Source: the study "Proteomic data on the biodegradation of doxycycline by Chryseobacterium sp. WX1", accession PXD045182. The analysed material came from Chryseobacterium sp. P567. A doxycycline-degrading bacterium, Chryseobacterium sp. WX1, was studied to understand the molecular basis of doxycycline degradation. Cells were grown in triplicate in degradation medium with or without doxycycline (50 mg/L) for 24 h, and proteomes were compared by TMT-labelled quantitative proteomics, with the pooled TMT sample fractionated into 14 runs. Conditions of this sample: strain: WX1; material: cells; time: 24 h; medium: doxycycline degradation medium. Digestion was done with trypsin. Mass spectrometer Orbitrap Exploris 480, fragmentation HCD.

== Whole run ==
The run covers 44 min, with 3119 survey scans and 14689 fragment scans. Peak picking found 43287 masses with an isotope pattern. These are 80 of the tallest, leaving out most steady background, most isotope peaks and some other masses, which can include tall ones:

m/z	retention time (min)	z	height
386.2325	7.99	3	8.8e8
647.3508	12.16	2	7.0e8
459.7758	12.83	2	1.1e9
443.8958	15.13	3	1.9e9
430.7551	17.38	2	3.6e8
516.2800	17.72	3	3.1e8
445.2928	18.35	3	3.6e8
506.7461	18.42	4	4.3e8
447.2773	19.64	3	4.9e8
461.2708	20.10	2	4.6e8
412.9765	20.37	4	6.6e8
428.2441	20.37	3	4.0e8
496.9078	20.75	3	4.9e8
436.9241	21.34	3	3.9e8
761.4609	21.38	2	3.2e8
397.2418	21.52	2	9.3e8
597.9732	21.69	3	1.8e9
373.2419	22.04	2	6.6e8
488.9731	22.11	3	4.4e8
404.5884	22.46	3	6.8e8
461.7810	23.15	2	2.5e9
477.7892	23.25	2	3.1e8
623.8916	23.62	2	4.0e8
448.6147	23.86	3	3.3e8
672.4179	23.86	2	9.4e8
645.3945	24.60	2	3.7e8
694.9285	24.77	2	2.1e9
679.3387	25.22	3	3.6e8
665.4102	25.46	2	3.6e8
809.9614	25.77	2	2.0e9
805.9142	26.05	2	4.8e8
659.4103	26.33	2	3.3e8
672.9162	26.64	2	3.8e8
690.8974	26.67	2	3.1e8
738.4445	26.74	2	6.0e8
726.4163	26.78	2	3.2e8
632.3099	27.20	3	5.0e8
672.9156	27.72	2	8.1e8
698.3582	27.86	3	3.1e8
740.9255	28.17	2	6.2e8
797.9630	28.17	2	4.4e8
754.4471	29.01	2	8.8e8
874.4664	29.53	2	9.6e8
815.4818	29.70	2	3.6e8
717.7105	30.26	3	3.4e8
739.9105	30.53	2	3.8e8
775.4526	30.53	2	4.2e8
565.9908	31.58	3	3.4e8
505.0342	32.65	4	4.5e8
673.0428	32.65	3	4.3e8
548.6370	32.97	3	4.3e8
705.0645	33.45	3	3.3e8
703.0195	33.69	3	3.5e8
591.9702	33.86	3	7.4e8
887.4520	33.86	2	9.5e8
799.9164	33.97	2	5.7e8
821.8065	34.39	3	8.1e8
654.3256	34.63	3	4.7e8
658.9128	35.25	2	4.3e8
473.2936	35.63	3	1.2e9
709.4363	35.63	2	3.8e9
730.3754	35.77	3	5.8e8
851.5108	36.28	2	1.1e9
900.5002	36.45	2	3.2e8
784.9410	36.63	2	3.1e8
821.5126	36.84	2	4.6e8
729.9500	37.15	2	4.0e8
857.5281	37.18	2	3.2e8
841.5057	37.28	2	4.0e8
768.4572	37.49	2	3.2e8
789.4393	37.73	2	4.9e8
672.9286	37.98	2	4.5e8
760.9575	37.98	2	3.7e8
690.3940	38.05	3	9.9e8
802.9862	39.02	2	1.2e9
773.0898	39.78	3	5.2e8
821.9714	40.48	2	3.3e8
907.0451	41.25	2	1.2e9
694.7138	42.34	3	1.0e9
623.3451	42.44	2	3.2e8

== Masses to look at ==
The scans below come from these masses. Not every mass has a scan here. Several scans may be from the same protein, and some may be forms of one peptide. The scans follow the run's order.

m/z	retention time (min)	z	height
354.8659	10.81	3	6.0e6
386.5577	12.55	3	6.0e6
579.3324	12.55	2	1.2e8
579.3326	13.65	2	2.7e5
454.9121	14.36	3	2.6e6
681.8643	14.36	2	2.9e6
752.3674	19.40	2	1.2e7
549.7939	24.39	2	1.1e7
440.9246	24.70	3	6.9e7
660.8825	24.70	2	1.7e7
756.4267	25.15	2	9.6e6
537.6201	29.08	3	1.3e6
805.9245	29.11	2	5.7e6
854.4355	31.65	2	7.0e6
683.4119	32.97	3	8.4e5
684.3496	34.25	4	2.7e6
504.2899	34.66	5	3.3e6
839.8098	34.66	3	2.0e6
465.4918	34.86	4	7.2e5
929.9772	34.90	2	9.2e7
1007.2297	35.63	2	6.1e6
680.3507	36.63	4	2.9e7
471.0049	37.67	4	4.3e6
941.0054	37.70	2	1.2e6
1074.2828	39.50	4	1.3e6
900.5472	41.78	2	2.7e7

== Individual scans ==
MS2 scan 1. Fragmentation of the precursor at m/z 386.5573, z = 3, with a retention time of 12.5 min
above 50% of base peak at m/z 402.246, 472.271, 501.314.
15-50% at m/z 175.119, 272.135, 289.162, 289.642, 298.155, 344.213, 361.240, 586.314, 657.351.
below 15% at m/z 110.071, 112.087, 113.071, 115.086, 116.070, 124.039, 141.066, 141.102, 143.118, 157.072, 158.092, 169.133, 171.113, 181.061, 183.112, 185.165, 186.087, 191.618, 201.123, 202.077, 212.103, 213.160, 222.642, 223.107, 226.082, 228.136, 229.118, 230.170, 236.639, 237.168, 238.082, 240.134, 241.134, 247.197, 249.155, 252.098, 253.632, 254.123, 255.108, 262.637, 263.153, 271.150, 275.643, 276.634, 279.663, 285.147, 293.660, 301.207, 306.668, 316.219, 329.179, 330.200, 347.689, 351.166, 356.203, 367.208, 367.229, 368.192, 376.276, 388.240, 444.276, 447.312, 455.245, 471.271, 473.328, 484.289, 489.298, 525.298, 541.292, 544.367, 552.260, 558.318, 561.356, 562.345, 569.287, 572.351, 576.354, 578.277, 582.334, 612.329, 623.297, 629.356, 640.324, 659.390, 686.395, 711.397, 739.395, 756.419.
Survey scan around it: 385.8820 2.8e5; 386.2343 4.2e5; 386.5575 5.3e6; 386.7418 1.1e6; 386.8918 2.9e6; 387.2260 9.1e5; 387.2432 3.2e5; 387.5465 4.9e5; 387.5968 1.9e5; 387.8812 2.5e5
Match: (tmt)-NQNAVINR (confidence 0.99)
Source protein: oxoglutarate dehydrogenase (succinyl-transferring) (EU348_07545, A0A411DKZ5, Chryseobacterium indologenes)
Explained peaks: y3 402.25; b2 472.27; y4 501.31; b3 586.31; b1 344.21; y1 175.12; y2 289.16; y2-17 272.14; b4 657.35; y5 572.35; whole tag 230.17; a2 444.28; a4 629.36; y2-18 271.15; a3 558.32; b4-17 640.32; y1-17 158.09; b3-17 569.29; internal VI-28 185.17; b2-17 455.25; internal AV-28 143.12; a1 316.22; immonium R-17 112.09; y6 686.40; y4-17 484.29; b5-17 739.40; internal VI 213.16; b5 756.42; internal NA 186.09; internal AV 171.11

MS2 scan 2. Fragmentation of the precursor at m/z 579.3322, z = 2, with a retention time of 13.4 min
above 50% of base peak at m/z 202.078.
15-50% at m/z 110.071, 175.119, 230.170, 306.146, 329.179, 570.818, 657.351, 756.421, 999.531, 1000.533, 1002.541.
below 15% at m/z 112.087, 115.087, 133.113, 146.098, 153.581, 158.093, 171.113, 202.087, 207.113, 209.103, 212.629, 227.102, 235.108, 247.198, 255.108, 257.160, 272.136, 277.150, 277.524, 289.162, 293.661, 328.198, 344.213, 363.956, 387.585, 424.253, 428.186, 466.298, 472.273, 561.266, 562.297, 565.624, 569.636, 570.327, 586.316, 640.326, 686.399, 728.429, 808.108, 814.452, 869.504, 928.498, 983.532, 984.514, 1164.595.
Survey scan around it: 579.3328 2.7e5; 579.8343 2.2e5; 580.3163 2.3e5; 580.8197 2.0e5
The same neutral mass as scan 1, in a different charge state. Recurring here: that scan's b1, b2, b3, b4, b5, y1, y2 and y6.
Match: (tmt)-NQNAVINR (confidence 0.99)
Source protein: oxoglutarate dehydrogenase (succinyl-transferring) (EU348_07545, A0A411DKZ5, Chryseobacterium indologenes)
Explained peaks: y1 175.12; b4 657.35; b5 756.42; prec-17(2+) 570.82; whole tag 230.17; b1 344.21; b3 586.32; y1-17 158.09; b6 869.50; y7 814.45; immonium R-17 112.09; y2-17 272.14; a5 728.43; prec-18(2+) 570.33; y6 686.40; b2 472.27; y2 289.16; b4-17 640.33

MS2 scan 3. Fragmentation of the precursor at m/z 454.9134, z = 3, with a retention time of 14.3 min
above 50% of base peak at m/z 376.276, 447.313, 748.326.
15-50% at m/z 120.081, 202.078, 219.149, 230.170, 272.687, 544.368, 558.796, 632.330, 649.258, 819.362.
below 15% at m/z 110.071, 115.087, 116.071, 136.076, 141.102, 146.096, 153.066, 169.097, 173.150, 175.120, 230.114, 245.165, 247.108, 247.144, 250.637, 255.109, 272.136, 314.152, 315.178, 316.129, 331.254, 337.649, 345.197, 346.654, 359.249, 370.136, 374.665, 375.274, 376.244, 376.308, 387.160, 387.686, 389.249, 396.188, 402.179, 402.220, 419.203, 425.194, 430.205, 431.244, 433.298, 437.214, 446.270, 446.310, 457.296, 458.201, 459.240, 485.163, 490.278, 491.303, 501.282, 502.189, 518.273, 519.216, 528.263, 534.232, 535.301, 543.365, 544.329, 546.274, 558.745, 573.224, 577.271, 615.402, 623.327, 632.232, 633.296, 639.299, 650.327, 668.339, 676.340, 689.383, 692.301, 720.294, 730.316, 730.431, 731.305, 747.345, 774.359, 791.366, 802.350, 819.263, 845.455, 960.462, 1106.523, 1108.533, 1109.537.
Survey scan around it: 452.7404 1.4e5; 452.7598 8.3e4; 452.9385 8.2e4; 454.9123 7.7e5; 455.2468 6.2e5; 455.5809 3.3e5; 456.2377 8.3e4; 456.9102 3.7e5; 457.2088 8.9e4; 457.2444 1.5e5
Match: VFDRDDAPAK(tmt) (confidence 0.99)
Source protein: oxoglutarate dehydrogenase (succinyl-transferring) (EU348_07545, A0A411DKZ5, Chryseobacterium indologenes)
Explained peaks: y2 447.31; b6 748.33; y1 376.28; y3 544.37; y3(2+) 272.69; y9(2+) 632.33; b7 819.36; immonium F 120.08; whole tag 230.17; y8(2+) 558.80; a2 219.15; internal DRDD 502.19; internal AP-28 141.10; y4 615.40; a7 791.37; y7(2+) 501.28; internal DRD 387.16; internal AP 169.10; b5 633.30; b4 518.27; b2 247.14; b6-17 731.31; b4-18(2+) 250.64; b6-18 730.32; internal RDDA 458.20; internal DR 272.14; y9-18(2+) 623.33; y1-17 359.25; internal FDRD 534.23; b6(2+) 374.67; y6 845.46; internal FDR 419.20; y5 730.43; a4 490.28

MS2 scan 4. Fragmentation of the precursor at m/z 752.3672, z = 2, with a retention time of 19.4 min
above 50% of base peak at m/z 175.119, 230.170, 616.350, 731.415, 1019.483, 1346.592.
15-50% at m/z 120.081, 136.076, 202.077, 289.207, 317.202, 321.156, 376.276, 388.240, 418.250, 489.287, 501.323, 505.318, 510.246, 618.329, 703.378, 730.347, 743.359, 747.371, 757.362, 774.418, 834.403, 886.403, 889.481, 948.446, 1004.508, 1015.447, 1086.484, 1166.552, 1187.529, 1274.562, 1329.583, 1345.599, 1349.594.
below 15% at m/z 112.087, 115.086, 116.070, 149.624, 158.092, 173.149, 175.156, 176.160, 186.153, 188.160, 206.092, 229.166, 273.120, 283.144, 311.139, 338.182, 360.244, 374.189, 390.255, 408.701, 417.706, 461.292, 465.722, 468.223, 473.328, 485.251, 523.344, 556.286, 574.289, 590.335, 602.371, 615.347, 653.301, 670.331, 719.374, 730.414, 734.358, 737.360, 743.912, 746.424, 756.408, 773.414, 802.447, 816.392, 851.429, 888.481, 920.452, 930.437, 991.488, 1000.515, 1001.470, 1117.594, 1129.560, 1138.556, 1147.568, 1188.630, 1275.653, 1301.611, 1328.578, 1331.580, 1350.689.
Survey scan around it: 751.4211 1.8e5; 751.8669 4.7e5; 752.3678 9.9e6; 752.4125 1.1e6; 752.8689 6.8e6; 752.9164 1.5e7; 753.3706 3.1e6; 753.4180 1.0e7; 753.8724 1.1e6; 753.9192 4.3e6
Match: (tmt)-STAEESNAFYR (confidence 0.99)
Source protein: methylmalonyl-CoA mutase (EU348_13470, A0A411DP90, Chryseobacterium indologenes)
Explained peaks: whole tag 230.17; y1 175.12; b8 1019.48; b5 747.37; b1 317.20; b7 948.45; immonium F 120.08; prec-18(2+) 743.36; y6 757.36; b4 618.33; y10 1187.53; immonium Y 136.08; y2-17 321.16; b9 1166.55; y7 886.40; y9 1086.48; b6 834.40; a1 289.21; b3 489.29; b2 418.25; y8 1015.45; y1-17 158.09; b6-18 816.39; a8 991.49; internal FY-28 283.14; y4 556.29; y2 338.18; y3-17 468.22; a9 1138.56; a4 590.34; a5 719.37; a2 390.26; y5 670.33; immonium R-17 112.09; y5-17 653.30; a3 461.29; a7 920.45; b7-18 930.44; y3 485.25; internal SNA 273.12; b8-18 1001.47; internal FY 311.14

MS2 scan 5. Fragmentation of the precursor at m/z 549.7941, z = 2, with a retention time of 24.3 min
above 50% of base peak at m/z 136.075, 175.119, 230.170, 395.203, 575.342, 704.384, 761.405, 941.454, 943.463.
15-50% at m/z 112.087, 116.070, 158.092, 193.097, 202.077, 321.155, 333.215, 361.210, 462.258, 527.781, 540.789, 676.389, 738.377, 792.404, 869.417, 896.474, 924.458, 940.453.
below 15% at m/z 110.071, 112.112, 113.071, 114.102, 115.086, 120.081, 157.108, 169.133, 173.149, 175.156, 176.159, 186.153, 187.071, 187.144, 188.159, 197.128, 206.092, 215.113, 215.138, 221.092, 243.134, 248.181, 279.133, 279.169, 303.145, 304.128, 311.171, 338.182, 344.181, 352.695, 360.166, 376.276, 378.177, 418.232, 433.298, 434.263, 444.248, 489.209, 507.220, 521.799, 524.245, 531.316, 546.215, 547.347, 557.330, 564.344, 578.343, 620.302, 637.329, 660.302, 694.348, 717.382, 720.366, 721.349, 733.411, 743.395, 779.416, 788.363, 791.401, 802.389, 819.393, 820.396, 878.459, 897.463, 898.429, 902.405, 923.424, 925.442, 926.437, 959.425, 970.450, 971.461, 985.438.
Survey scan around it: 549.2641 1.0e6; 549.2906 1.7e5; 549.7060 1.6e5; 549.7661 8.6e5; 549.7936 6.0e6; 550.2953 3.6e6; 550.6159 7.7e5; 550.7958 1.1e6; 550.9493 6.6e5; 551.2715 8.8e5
Match: (tmt)-MTLEGYR (confidence 0.99)
Source protein: oxoglutarate dehydrogenase (succinyl-transferring) (EU348_07545, A0A411DKZ5, Chryseobacterium indologenes)
Explained peaks: immonium Y 136.08; b5 761.41; y1 175.12; y3 395.20; b4 704.38; whole tag 230.17; b3 575.34; b2 462.26; y6 738.38; y1-17 158.09; b1 361.21; internal GY-28 193.10; a4 676.39; y2-17 321.16; a1 333.22; prec-18(2+) 540.79; immonium R-17 112.09; y3-17 378.18; a3 547.35; y5 637.33; internal TL-18 197.13; b5-18 743.40; y4-17 507.22; internal GY 221.09; y4 524.25; b3-18 557.33; a2 434.26; internal TL 215.14; internal TL-28 187.14; y2 338.18; y1-18 157.11; internal LE 243.13; y5-17 620.30; y6-17 721.35; a5 733.41; b2-18 444.25; y6-18 720.37; internal EG 187.07; internal TLE 344.18

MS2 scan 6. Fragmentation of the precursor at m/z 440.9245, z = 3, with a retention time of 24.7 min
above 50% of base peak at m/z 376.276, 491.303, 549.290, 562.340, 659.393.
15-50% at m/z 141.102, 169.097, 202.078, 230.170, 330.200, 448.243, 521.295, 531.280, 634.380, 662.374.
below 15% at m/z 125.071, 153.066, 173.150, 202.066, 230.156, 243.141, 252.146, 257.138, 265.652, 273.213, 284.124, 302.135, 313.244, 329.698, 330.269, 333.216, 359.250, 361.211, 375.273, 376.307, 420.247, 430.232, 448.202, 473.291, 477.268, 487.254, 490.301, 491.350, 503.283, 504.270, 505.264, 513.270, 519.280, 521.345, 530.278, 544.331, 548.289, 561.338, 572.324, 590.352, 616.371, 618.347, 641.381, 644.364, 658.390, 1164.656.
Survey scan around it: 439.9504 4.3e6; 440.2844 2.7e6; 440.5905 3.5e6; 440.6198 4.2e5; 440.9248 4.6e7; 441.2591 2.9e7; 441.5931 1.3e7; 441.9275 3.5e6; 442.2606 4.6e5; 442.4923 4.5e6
Match: (tmt)-MSTLPADK(tmt) (confidence 0.98)
Source protein: oxoglutarate dehydrogenase (succinyl-transferring) (EU348_07545, A0A411DKZ5, Chryseobacterium indologenes)
Explained peaks: b3 549.29; y3 562.34; y2 491.30; y1 376.28; y4 659.39; b4 662.37; b3-18 531.28; y4(2+) 330.20; a3 521.30; internal PA-28 141.10; b2 448.24; whole tag 230.17; a4 634.38; internal PA 169.10; b1 361.21; b4-18 644.36; a1 333.22; b2-18 430.23; internal PAD 284.12; a2 420.25; y2-18 473.29; y4-18 641.38; y3-18 544.33; y1-17 359.25

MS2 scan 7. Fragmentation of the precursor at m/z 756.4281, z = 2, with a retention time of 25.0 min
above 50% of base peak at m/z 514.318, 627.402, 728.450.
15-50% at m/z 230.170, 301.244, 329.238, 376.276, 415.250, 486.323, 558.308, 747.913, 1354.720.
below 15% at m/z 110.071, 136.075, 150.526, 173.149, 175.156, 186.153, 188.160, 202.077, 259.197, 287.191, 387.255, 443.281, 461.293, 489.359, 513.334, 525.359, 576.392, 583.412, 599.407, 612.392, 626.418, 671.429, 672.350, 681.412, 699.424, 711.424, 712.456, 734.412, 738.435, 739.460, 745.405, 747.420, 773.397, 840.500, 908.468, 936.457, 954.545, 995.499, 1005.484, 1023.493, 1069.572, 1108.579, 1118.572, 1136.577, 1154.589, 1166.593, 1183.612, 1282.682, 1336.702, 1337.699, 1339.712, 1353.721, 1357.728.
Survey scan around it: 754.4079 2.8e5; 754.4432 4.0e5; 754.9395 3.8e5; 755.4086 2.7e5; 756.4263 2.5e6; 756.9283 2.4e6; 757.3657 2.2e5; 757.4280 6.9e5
Match: (tmt)-VNDNTYSLK(tmt) (confidence 0.99)
Source protein: Peptidase M61 (EU348_15740, A0A411DQB2, Chryseobacterium indologenes)
Explained peaks: whole tag 230.17; b1 329.24; b3 558.31; y1 376.28; a1 301.24; prec-17(2+) 747.91; y6 954.55; y8 1183.61; y3 576.39; y4 739.46; y2 489.36; prec-18(2+) 747.42; b5 773.40; b7 1023.49; b4 672.35; b6 936.46; b8 1136.58; y5 840.50; b2 443.28; y7 1069.57; a5 745.41; a6 908.47; b8-18 1118.57; y8-17 1166.59; b7-18 1005.48; immonium Y 136.08; a8 1108.58; a7 995.50

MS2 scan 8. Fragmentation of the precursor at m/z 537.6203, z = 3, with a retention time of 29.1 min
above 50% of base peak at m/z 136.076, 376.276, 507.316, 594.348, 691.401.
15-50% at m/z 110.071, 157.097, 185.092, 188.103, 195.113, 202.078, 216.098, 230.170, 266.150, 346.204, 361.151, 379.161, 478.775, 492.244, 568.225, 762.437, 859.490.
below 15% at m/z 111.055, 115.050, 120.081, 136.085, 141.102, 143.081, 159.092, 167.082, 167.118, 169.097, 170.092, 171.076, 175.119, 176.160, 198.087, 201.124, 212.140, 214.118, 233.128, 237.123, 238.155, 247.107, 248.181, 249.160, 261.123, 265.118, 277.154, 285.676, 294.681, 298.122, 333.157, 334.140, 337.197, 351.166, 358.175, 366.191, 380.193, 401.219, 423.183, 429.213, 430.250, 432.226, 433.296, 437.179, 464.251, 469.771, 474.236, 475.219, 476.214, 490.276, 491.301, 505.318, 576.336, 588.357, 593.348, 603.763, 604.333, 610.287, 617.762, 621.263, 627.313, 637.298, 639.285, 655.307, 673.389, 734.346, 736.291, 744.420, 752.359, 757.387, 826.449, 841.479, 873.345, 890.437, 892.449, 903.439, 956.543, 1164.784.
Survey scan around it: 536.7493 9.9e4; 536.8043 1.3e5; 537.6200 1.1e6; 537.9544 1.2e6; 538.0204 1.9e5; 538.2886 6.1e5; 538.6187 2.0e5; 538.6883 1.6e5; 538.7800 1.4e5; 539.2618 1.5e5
Match: NTYIYPPAPSMK(tmt) (confidence 0.99)
Source protein: methylmalonyl-CoA mutase (EU348_13470, A0A411DP90, Chryseobacterium indologenes)
Explained peaks: y3 594.35; y4 691.40; immonium Y 136.08; y1 376.28; y2 507.32; y4(2+) 346.20; b3 379.16; whole tag 230.17; y7(2+) 478.78; internal PPA 266.15; b2 216.10; b4 492.24; a2 188.10; internal PS-28 157.10; b3-18 361.15; internal PS 185.09; internal PP 195.11; y5 762.44; y6 859.49; b5 655.31; internal YI-28 249.16; b5-18 637.30; y4-18 673.39; internal YP-28 233.13; b2-18 198.09; internal PA-28 141.10; internal PA 169.10; internal YI 277.15; internal YP 261.12; y3-18 576.34; y7-18(2+) 469.77; a3 351.17; y7 956.54; internal YPPA 429.21; b4-18 474.24; internal TY-28 237.12; internal PP-28 167.12; b6 752.36; internal PS-18 167.08; a5 627.31; a4 464.25; y6-18 841.48; internal TY 265.12; b4-17 475.22; y4-18(2+) 337.20; internal TY-18 247.11; b6-18 734.35; internal YPP 358.18; y5-18 744.42; y6(2+) 430.25

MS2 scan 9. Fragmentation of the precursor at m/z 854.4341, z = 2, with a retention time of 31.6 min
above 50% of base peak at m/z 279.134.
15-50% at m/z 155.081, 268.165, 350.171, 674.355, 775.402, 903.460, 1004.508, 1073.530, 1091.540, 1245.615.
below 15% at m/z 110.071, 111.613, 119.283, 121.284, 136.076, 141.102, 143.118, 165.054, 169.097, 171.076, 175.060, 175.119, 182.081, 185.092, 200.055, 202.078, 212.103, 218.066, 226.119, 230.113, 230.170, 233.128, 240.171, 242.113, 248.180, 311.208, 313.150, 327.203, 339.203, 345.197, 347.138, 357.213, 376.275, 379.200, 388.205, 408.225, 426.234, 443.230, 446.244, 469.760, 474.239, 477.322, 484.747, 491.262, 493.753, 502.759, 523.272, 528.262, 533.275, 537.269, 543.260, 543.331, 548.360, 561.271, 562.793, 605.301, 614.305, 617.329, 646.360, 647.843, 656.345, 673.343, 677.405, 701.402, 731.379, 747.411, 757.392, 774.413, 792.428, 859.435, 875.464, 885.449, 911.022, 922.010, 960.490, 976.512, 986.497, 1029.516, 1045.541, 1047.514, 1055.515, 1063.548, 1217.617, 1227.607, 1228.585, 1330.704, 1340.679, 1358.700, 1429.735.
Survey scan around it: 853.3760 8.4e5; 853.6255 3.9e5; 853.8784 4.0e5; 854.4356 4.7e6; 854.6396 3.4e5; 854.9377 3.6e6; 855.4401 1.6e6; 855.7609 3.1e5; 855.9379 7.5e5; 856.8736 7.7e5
Match: (tmt)-DESLTQTSPGIAPY (confidence 0.99)
Source protein: methylmalonyl-CoA mutase (EU348_13470, A0A411DP90, Chryseobacterium indologenes)
Explained peaks: y2 279.13; b8 1091.54; b6 903.46; b5 775.40; b7 1004.51; b4 674.36; b8-18 1073.53; y3 350.17; internal PG 155.08; internal PGI 268.17; b10 1245.62; internal PGIA 339.20; b3 561.27; b7-18 986.50; internal AP 169.10; b11 1358.70; b6-18 885.45; internal AP-28 141.10; a11 1330.70; b2 474.24; b5-18 757.39; whole tag 230.17; b12 1429.74; a4 646.36; a8 1063.55; y6 617.33; b1 345.20; a6 875.46; internal SPG 242.11; a7 976.51; y1 182.08; internal TQ-18 212.10; b4-18 656.35; a5 747.41; internal TQ 230.11; immonium Y 136.08; a2 446.24; b10-18 1227.61; internal SP 185.09; a10 1217.62; b10-17 1228.59; a3 533.28; b11-18 1340.68; b3-18 543.26

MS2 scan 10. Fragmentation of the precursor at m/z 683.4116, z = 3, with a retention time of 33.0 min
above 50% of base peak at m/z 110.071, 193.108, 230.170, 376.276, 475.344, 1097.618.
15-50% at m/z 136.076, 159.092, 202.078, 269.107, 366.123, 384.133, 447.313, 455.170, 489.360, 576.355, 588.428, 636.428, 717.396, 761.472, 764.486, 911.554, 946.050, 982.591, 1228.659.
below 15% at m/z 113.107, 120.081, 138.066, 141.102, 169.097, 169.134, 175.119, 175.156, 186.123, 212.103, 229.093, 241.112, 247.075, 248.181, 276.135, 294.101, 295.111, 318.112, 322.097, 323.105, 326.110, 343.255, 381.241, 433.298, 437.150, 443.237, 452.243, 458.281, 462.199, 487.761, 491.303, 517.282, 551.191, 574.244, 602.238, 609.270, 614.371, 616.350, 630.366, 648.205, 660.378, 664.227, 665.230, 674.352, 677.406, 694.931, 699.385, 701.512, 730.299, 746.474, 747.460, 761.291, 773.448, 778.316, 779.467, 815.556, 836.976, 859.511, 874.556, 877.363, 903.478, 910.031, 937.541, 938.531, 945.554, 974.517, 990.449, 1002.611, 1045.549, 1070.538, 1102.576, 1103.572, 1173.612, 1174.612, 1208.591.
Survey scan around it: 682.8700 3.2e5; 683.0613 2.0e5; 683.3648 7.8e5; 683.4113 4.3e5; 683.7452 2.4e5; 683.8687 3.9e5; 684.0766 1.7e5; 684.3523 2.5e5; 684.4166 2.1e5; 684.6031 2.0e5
Match: (tmt)-TTIDLVNVK(tmt)DDK(tmt) (confidence 0.90)
Source protein: Peptidase M61 (EU348_15740, A0A411DQB2, Chryseobacterium indologenes)
Explained peaks: y1 376.28; whole tag 230.17; b4 660.38; b11(2+) 836.98; y8(2+) 694.93; y2 491.30; b10(2+) 779.47; y11(2+) 859.51; prec-18(3+) 677.41

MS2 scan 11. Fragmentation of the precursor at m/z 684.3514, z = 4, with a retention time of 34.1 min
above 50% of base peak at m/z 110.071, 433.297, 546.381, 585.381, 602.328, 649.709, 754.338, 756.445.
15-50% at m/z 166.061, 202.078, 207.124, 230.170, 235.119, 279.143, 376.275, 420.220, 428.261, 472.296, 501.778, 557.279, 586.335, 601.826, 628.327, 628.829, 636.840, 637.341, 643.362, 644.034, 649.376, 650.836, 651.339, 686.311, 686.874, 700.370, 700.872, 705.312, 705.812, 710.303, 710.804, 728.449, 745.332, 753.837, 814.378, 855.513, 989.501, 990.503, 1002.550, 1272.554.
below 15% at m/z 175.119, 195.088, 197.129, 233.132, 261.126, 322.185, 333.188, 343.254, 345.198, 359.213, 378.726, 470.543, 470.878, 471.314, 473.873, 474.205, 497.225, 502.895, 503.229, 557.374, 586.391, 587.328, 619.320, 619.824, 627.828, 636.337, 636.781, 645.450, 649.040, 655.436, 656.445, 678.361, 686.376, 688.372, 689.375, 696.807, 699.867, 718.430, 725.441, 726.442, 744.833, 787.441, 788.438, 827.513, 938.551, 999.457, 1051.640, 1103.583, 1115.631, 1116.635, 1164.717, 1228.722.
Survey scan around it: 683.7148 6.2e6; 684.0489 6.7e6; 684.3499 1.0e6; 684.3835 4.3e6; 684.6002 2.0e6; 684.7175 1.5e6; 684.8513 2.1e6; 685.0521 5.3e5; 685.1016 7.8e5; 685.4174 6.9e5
Match: (tmt)-IQDGLVM(ox)LLPHGSEGQGAEHSSAR (confidence 0.99)
Source protein: oxoglutarate dehydrogenase (succinyl-transferring) (EU348_07545, A0A411DKZ5, Chryseobacterium indologenes)
Explained peaks: b5 756.45; y15(2+)+i 754.34; immonium H 110.07; b6 855.51; b4 643.36; y15(2+) 753.84; y14(2+)+i 705.81; whole tag 230.17; y5 557.28; y4 420.22; y14(2+) 705.31; y13 1272.55; b7 1002.55; y8 814.38; y5(2+) 279.14; b3 586.34; y15-18(2+)+i 745.33; a5 728.45; y1 175.12; y15-18(2+) 744.83; y15(3+)+i 503.23; b7-64 938.55; b8+i 1116.64; b8 1115.63; y14(3+)+i 470.88; y13(2+) 636.78; y10 999.46; y14(3+) 470.54; b9 1228.72; y15(3+) 502.90; b9-64 1164.72; y3 333.19; b8-64 1051.64; b2 471.31; b1 343.25; a6 827.51

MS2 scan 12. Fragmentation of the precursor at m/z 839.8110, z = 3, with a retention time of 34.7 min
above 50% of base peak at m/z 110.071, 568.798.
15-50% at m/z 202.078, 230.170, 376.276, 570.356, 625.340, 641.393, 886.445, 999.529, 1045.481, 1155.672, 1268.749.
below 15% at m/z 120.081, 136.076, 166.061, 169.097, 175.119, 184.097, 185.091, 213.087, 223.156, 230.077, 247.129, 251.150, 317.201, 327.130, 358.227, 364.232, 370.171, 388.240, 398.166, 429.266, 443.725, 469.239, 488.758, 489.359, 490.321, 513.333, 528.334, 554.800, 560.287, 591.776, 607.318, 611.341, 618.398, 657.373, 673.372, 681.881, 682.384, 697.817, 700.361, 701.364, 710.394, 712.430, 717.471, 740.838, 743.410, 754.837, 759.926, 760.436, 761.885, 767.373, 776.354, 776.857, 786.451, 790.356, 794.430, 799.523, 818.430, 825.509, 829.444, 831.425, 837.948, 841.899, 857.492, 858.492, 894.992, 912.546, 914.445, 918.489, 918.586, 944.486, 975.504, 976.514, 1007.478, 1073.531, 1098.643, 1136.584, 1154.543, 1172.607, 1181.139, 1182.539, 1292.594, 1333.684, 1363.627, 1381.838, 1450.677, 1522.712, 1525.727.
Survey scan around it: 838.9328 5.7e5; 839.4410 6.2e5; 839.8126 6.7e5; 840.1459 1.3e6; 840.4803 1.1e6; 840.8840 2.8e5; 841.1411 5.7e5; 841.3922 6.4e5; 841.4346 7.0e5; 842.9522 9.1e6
Match: (tmt)-QAVENDIHILGVSSLAAGHK(tmt) (confidence 0.99)
Source protein: methylmalonyl-CoA mutase (EU348_13470, A0A411DP90, Chryseobacterium indologenes)
Explained peaks: immonium H 110.07; b8(2+) 568.80; b6 886.45; b7 999.53; y1 376.28; whole tag 230.17; b9(2+) 625.34; y10 1155.67; y3 570.36; y4 641.39; y11 1268.75; y5 712.43; b11(2+) 710.39; b10-17(2+) 673.37; y2 513.33; y7 912.55; internal IH 251.15; b3 528.33; b4 657.37; y12 1381.84; y9 1098.64; b10(2+) 681.88; internal IH-28 223.16; y6 825.51; b8 1136.58; b2 429.27; b8-17(2+) 560.29; b12(2+) 759.93; b1 358.23; b13-18(2+) 794.43; internal IHI 364.23; b15-17(2+) 894.99; b14-18(2+) 837.95; internal ND 230.08

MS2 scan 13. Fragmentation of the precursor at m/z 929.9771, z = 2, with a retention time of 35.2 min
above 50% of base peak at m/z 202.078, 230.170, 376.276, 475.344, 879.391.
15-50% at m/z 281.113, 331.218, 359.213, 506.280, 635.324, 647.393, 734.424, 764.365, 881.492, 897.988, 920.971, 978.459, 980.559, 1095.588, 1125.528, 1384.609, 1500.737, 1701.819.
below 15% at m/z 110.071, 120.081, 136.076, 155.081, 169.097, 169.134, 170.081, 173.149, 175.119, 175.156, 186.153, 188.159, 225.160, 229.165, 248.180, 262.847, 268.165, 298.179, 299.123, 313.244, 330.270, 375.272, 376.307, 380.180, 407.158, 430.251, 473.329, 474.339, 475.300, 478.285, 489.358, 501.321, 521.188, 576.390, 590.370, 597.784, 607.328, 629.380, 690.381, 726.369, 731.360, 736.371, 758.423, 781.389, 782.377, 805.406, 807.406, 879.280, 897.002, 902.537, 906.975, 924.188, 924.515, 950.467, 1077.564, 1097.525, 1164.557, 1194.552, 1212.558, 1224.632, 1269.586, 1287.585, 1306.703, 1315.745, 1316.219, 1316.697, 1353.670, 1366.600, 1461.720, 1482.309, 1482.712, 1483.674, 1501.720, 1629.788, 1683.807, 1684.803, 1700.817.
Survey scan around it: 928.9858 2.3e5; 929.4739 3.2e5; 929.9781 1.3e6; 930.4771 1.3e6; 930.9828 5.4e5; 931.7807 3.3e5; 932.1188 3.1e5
Match: (tmt)-EFEEDVFSGDVK(tmt) (confidence 0.99)
Source protein: oxoglutarate dehydrogenase (succinyl-transferring) (EU348_07545, A0A411DKZ5, Chryseobacterium indologenes)
Explained peaks: b5 879.39; y2 475.34; whole tag 230.17; y1 376.28; b1 359.21; b10 1384.61; y6 881.49; b6 978.46; b3 635.32; y7 980.56; y5 734.42; b7 1125.53; a1 331.22; prec-18(2+) 920.97; b2 506.28; b4 764.37; y4 647.39; y8 1095.59; y11 1500.74; b11 1483.67; y9 1224.63; b8 1212.56; a3 607.33; y10 1353.67; b8-18 1194.55; a4 736.37; immonium F 120.08; y3 590.37; a6 950.47; a2 478.29; b10-18 1366.60; b9 1269.59; internal FEED 521.19; y4-18 629.38; internal FSGD 407.16

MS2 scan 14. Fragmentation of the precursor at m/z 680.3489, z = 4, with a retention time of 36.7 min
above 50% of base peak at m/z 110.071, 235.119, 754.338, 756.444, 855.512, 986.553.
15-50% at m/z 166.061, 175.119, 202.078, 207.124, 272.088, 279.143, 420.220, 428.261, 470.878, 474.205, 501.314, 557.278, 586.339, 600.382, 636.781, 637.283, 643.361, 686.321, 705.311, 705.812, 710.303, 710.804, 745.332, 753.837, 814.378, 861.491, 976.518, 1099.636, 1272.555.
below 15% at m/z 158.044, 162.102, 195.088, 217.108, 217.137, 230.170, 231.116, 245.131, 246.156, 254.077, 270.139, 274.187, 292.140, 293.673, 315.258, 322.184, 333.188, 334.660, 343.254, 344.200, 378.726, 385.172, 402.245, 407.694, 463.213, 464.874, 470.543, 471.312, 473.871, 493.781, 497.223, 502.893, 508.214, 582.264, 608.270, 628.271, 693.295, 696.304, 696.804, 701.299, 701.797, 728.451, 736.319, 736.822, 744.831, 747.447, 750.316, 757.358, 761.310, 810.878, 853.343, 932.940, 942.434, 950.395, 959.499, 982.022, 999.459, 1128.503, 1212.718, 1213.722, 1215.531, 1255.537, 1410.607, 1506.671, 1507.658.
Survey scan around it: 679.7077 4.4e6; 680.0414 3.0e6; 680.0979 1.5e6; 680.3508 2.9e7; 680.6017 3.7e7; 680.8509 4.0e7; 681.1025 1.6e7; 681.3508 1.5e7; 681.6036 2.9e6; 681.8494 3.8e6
Relative to scan 11, this peptide measures about 16.01 Da lighter. Shared peaks include scan 11's y8, y10, y13, y13(2+), y14(2+), y14(3+), y15(2+) and y15(3+). Moved by the same mass: scan 11's b7 to 986.55, b8 to 1099.64, b9 to 1212.72.
Match: (tmt)-IQDGLVMLLPHGSEGQGAEHSSAR (confidence 0.99)
Source protein: oxoglutarate dehydrogenase (succinyl-transferring) (EU348_07545, A0A411DKZ5, Chryseobacterium indologenes)
Explained peaks: b5 756.44; b6 855.51; b7 986.55; immonium H 110.07; y15(2+)+i 754.34; internal PH 235.12; y15(2+) 753.84; b4 643.36; y14(2+)+i 705.81; y14(2+) 705.31; y13 1272.56; y5 557.28; y4 420.22; b8 1099.64; y8 814.38; y1 175.12; y13(2+)+i 637.28; b3 586.34; y15-18(2+)+i 745.33; y13(2+) 636.78; y6 686.32; y5(2+) 279.14; internal PH-28 207.12; y10 999.46; b9+i 1213.72; a5 728.45; b9 1212.72; y15(3+) 502.89; y14(3+) 470.54; y14-17(2+) 696.80; y14-18(2+) 696.30; y15-18(2+) 744.83; internal HG 195.09; y12 1215.53; b1 343.25; internal ML 245.13; y3 333.19; internal ML-28 217.14; y7 757.36; y8(2+) 407.69; y13-17 1255.54; whole tag 230.17; internal VM 231.12; y13-17(2+) 628.27; y9 942.43; y15 1506.67; b2 471.31; internal PHG 292.14; y6-18(2+) 334.66; a1 315.26; y12(2+) 608.27; internal PHGSE 508.21; y11 1128.50; y9-17(2+) 463.21; internal LVM 344.20; y2 246.16; y5-18(2+) 270.14

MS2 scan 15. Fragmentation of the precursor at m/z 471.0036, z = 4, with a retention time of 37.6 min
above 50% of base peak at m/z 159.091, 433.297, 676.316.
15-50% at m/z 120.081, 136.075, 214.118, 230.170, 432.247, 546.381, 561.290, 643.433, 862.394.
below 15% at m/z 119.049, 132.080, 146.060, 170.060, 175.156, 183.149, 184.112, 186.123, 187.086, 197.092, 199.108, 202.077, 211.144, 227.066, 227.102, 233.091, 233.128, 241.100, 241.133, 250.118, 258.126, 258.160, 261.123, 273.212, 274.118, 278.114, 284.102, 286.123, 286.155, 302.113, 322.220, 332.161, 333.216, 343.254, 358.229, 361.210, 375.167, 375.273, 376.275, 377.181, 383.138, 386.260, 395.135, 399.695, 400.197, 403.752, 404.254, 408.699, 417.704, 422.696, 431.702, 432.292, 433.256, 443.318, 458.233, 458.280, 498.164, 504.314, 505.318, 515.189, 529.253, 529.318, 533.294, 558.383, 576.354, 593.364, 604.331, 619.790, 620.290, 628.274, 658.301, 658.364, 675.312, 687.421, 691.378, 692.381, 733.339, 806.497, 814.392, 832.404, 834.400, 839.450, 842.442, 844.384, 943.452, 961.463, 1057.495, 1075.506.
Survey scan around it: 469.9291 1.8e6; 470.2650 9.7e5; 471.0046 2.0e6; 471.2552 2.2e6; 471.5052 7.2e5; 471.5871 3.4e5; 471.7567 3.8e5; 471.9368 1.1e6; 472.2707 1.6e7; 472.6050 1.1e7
Match: (tmt)-MAEDWVNYPIGK(tmt) (confidence 0.99)
Source protein: oxoglutarate dehydrogenase (succinyl-transferring) (EU348_07545, A0A411DKZ5, Chryseobacterium indologenes)
Explained peaks: y2 433.30; immonium W 159.09; b4 676.32; immonium Y 136.08; y4 643.43; whole tag 230.17; b2 432.25; b5 862.39; y3 546.38; b3 561.29; internal VN 214.12; y1 376.28; y4(2+) 322.22; b1 361.21; internal PI-28 183.15; internal NY-28 250.12; b7 1075.51; b6 961.46; a2 404.25; internal WVN 400.20; internal DW 302.11; a3 533.29; a1 333.22; internal DW-28 274.12; internal PI 211.14; internal WV-28 258.16; y5 806.50; internal NY 278.11; internal WV 286.16; a5 834.40; b4-18 658.30; b7-18 1057.50; y5(2+) 403.75; internal VNY 377.18; b5-18 844.38; internal NYP 375.17; internal VN-28 186.12; internal YP 261.12; internal YP-28 233.13; b6-18 943.45

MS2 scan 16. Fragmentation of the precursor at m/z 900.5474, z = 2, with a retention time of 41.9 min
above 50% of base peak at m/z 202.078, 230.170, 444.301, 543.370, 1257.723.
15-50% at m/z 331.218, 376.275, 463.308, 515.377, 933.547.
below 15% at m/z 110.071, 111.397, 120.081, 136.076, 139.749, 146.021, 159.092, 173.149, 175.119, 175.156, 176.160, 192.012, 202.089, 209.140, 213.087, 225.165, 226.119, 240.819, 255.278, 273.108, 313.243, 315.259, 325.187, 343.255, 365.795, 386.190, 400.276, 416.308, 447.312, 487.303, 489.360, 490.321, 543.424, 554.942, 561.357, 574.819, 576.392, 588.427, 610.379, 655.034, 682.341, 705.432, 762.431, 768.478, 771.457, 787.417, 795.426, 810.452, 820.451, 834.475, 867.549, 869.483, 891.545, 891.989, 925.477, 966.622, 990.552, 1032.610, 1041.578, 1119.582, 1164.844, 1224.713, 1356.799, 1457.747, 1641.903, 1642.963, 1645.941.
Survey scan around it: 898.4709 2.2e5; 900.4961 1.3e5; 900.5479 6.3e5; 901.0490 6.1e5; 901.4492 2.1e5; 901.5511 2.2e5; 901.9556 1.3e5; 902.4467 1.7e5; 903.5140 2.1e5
Match: (tmt)-TLVPQVVEELSK(tmt) (confidence 0.99)
Source protein: methylmalonyl-CoA mutase (EU348_13470, A0A411DP90, Chryseobacterium indologenes)
Explained peaks: b3 543.37; y9 1257.72; b2 444.30; whole tag 230.17; y1 376.28; b1 331.22; a3 515.38; y6 933.55; y2 463.31; y5 834.48; y4 705.43; y3 576.39; internal PQ 226.12; a2 416.31; y7 1032.61; y10 1356.80; internal VPQ 325.19; b5 768.48; b6 867.55; prec-18(2+) 891.55; internal PQVVEE 682.34; b9 1224.71; b7 966.62

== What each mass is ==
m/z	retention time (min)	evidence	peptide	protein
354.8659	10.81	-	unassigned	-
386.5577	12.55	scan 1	(tmt)-NQNAVINR	oxoglutarate dehydrogenase (succinyl-transferring) (A0A411DKZ5)
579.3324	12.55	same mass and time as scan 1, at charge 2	(tmt)-NQNAVINR	oxoglutarate dehydrogenase (succinyl-transferring) (A0A411DKZ5)
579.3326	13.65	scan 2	(tmt)-NQNAVINR	oxoglutarate dehydrogenase (succinyl-transferring) (A0A411DKZ5)
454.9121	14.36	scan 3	VFDRDDAPAK(tmt)	oxoglutarate dehydrogenase (succinyl-transferring) (A0A411DKZ5)
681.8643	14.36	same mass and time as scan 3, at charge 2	VFDRDDAPAK(tmt)	oxoglutarate dehydrogenase (succinyl-transferring) (A0A411DKZ5)
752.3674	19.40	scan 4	(tmt)-STAEESNAFYR	methylmalonyl-CoA mutase (A0A411DP90)
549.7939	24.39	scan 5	(tmt)-MTLEGYR	oxoglutarate dehydrogenase (succinyl-transferring) (A0A411DKZ5)
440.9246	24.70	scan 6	(tmt)-MSTLPADK(tmt)	oxoglutarate dehydrogenase (succinyl-transferring) (A0A411DKZ5)
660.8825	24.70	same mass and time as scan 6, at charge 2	(tmt)-MSTLPADK(tmt)	oxoglutarate dehydrogenase (succinyl-transferring) (A0A411DKZ5)
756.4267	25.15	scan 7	(tmt)-VNDNTYSLK(tmt)	Peptidase M61 (A0A411DQB2)
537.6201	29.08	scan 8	NTYIYPPAPSMK(tmt)	methylmalonyl-CoA mutase (A0A411DP90)
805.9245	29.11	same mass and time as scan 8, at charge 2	NTYIYPPAPSMK(tmt)	methylmalonyl-CoA mutase (A0A411DP90)
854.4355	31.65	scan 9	(tmt)-DESLTQTSPGIAPY	methylmalonyl-CoA mutase (A0A411DP90)
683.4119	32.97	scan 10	(tmt)-TTIDLVNVK(tmt)DDK(tmt)	Peptidase M61 (A0A411DQB2)
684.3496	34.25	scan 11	(tmt)-IQDGLVM(ox)LLPHGSEGQGAEHSSAR	oxoglutarate dehydrogenase (succinyl-transferring) (A0A411DKZ5)
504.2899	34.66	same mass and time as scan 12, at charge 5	(tmt)-QAVENDIHILGVSSLAAGHK(tmt)	methylmalonyl-CoA mutase (A0A411DP90)
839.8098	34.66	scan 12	(tmt)-QAVENDIHILGVSSLAAGHK(tmt)	methylmalonyl-CoA mutase (A0A411DP90)
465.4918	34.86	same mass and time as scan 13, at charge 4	(tmt)-EFEEDVFSGDVK(tmt)	oxoglutarate dehydrogenase (succinyl-transferring) (A0A411DKZ5)
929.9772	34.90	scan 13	(tmt)-EFEEDVFSGDVK(tmt)	oxoglutarate dehydrogenase (succinyl-transferring) (A0A411DKZ5)
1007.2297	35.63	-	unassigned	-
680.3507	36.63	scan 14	(tmt)-IQDGLVMLLPHGSEGQGAEHSSAR	oxoglutarate dehydrogenase (succinyl-transferring) (A0A411DKZ5)
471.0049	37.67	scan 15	(tmt)-MAEDWVNYPIGK(tmt)	oxoglutarate dehydrogenase (succinyl-transferring) (A0A411DKZ5)
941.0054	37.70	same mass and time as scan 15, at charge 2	(tmt)-MAEDWVNYPIGK(tmt)	oxoglutarate dehydrogenase (succinyl-transferring) (A0A411DKZ5)
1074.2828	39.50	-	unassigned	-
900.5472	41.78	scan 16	(tmt)-TLVPQVVEELSK(tmt)	methylmalonyl-CoA mutase (A0A411DP90)

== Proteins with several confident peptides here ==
- Scans 1, 2, 3, 5, 6, 11, 13, 14 and 15: 7 peptides of oxoglutarate dehydrogenase (succinyl-transferring) (EU348_07545, A0A411DKZ5, Chryseobacterium indologenes). These scans cover residues 284-295, 372-378, 530-541, 565-572, 711-734 and 916-933 of its 938 residues.
- Scans 4, 8, 9, 12 and 16: 5 peptides of methylmalonyl-CoA mutase (EU348_13470, A0A411DP90, Chryseobacterium indologenes). These scans cover residues 42-55, 78-88, 193-204 and 624-655 of its 705 residues.
- Scans 7 and 10: 2 peptides of Peptidase M61 (EU348_15740, A0A411DQB2, Chryseobacterium indologenes). These scans cover residues 23-34 and 88-96 of its 618 residues.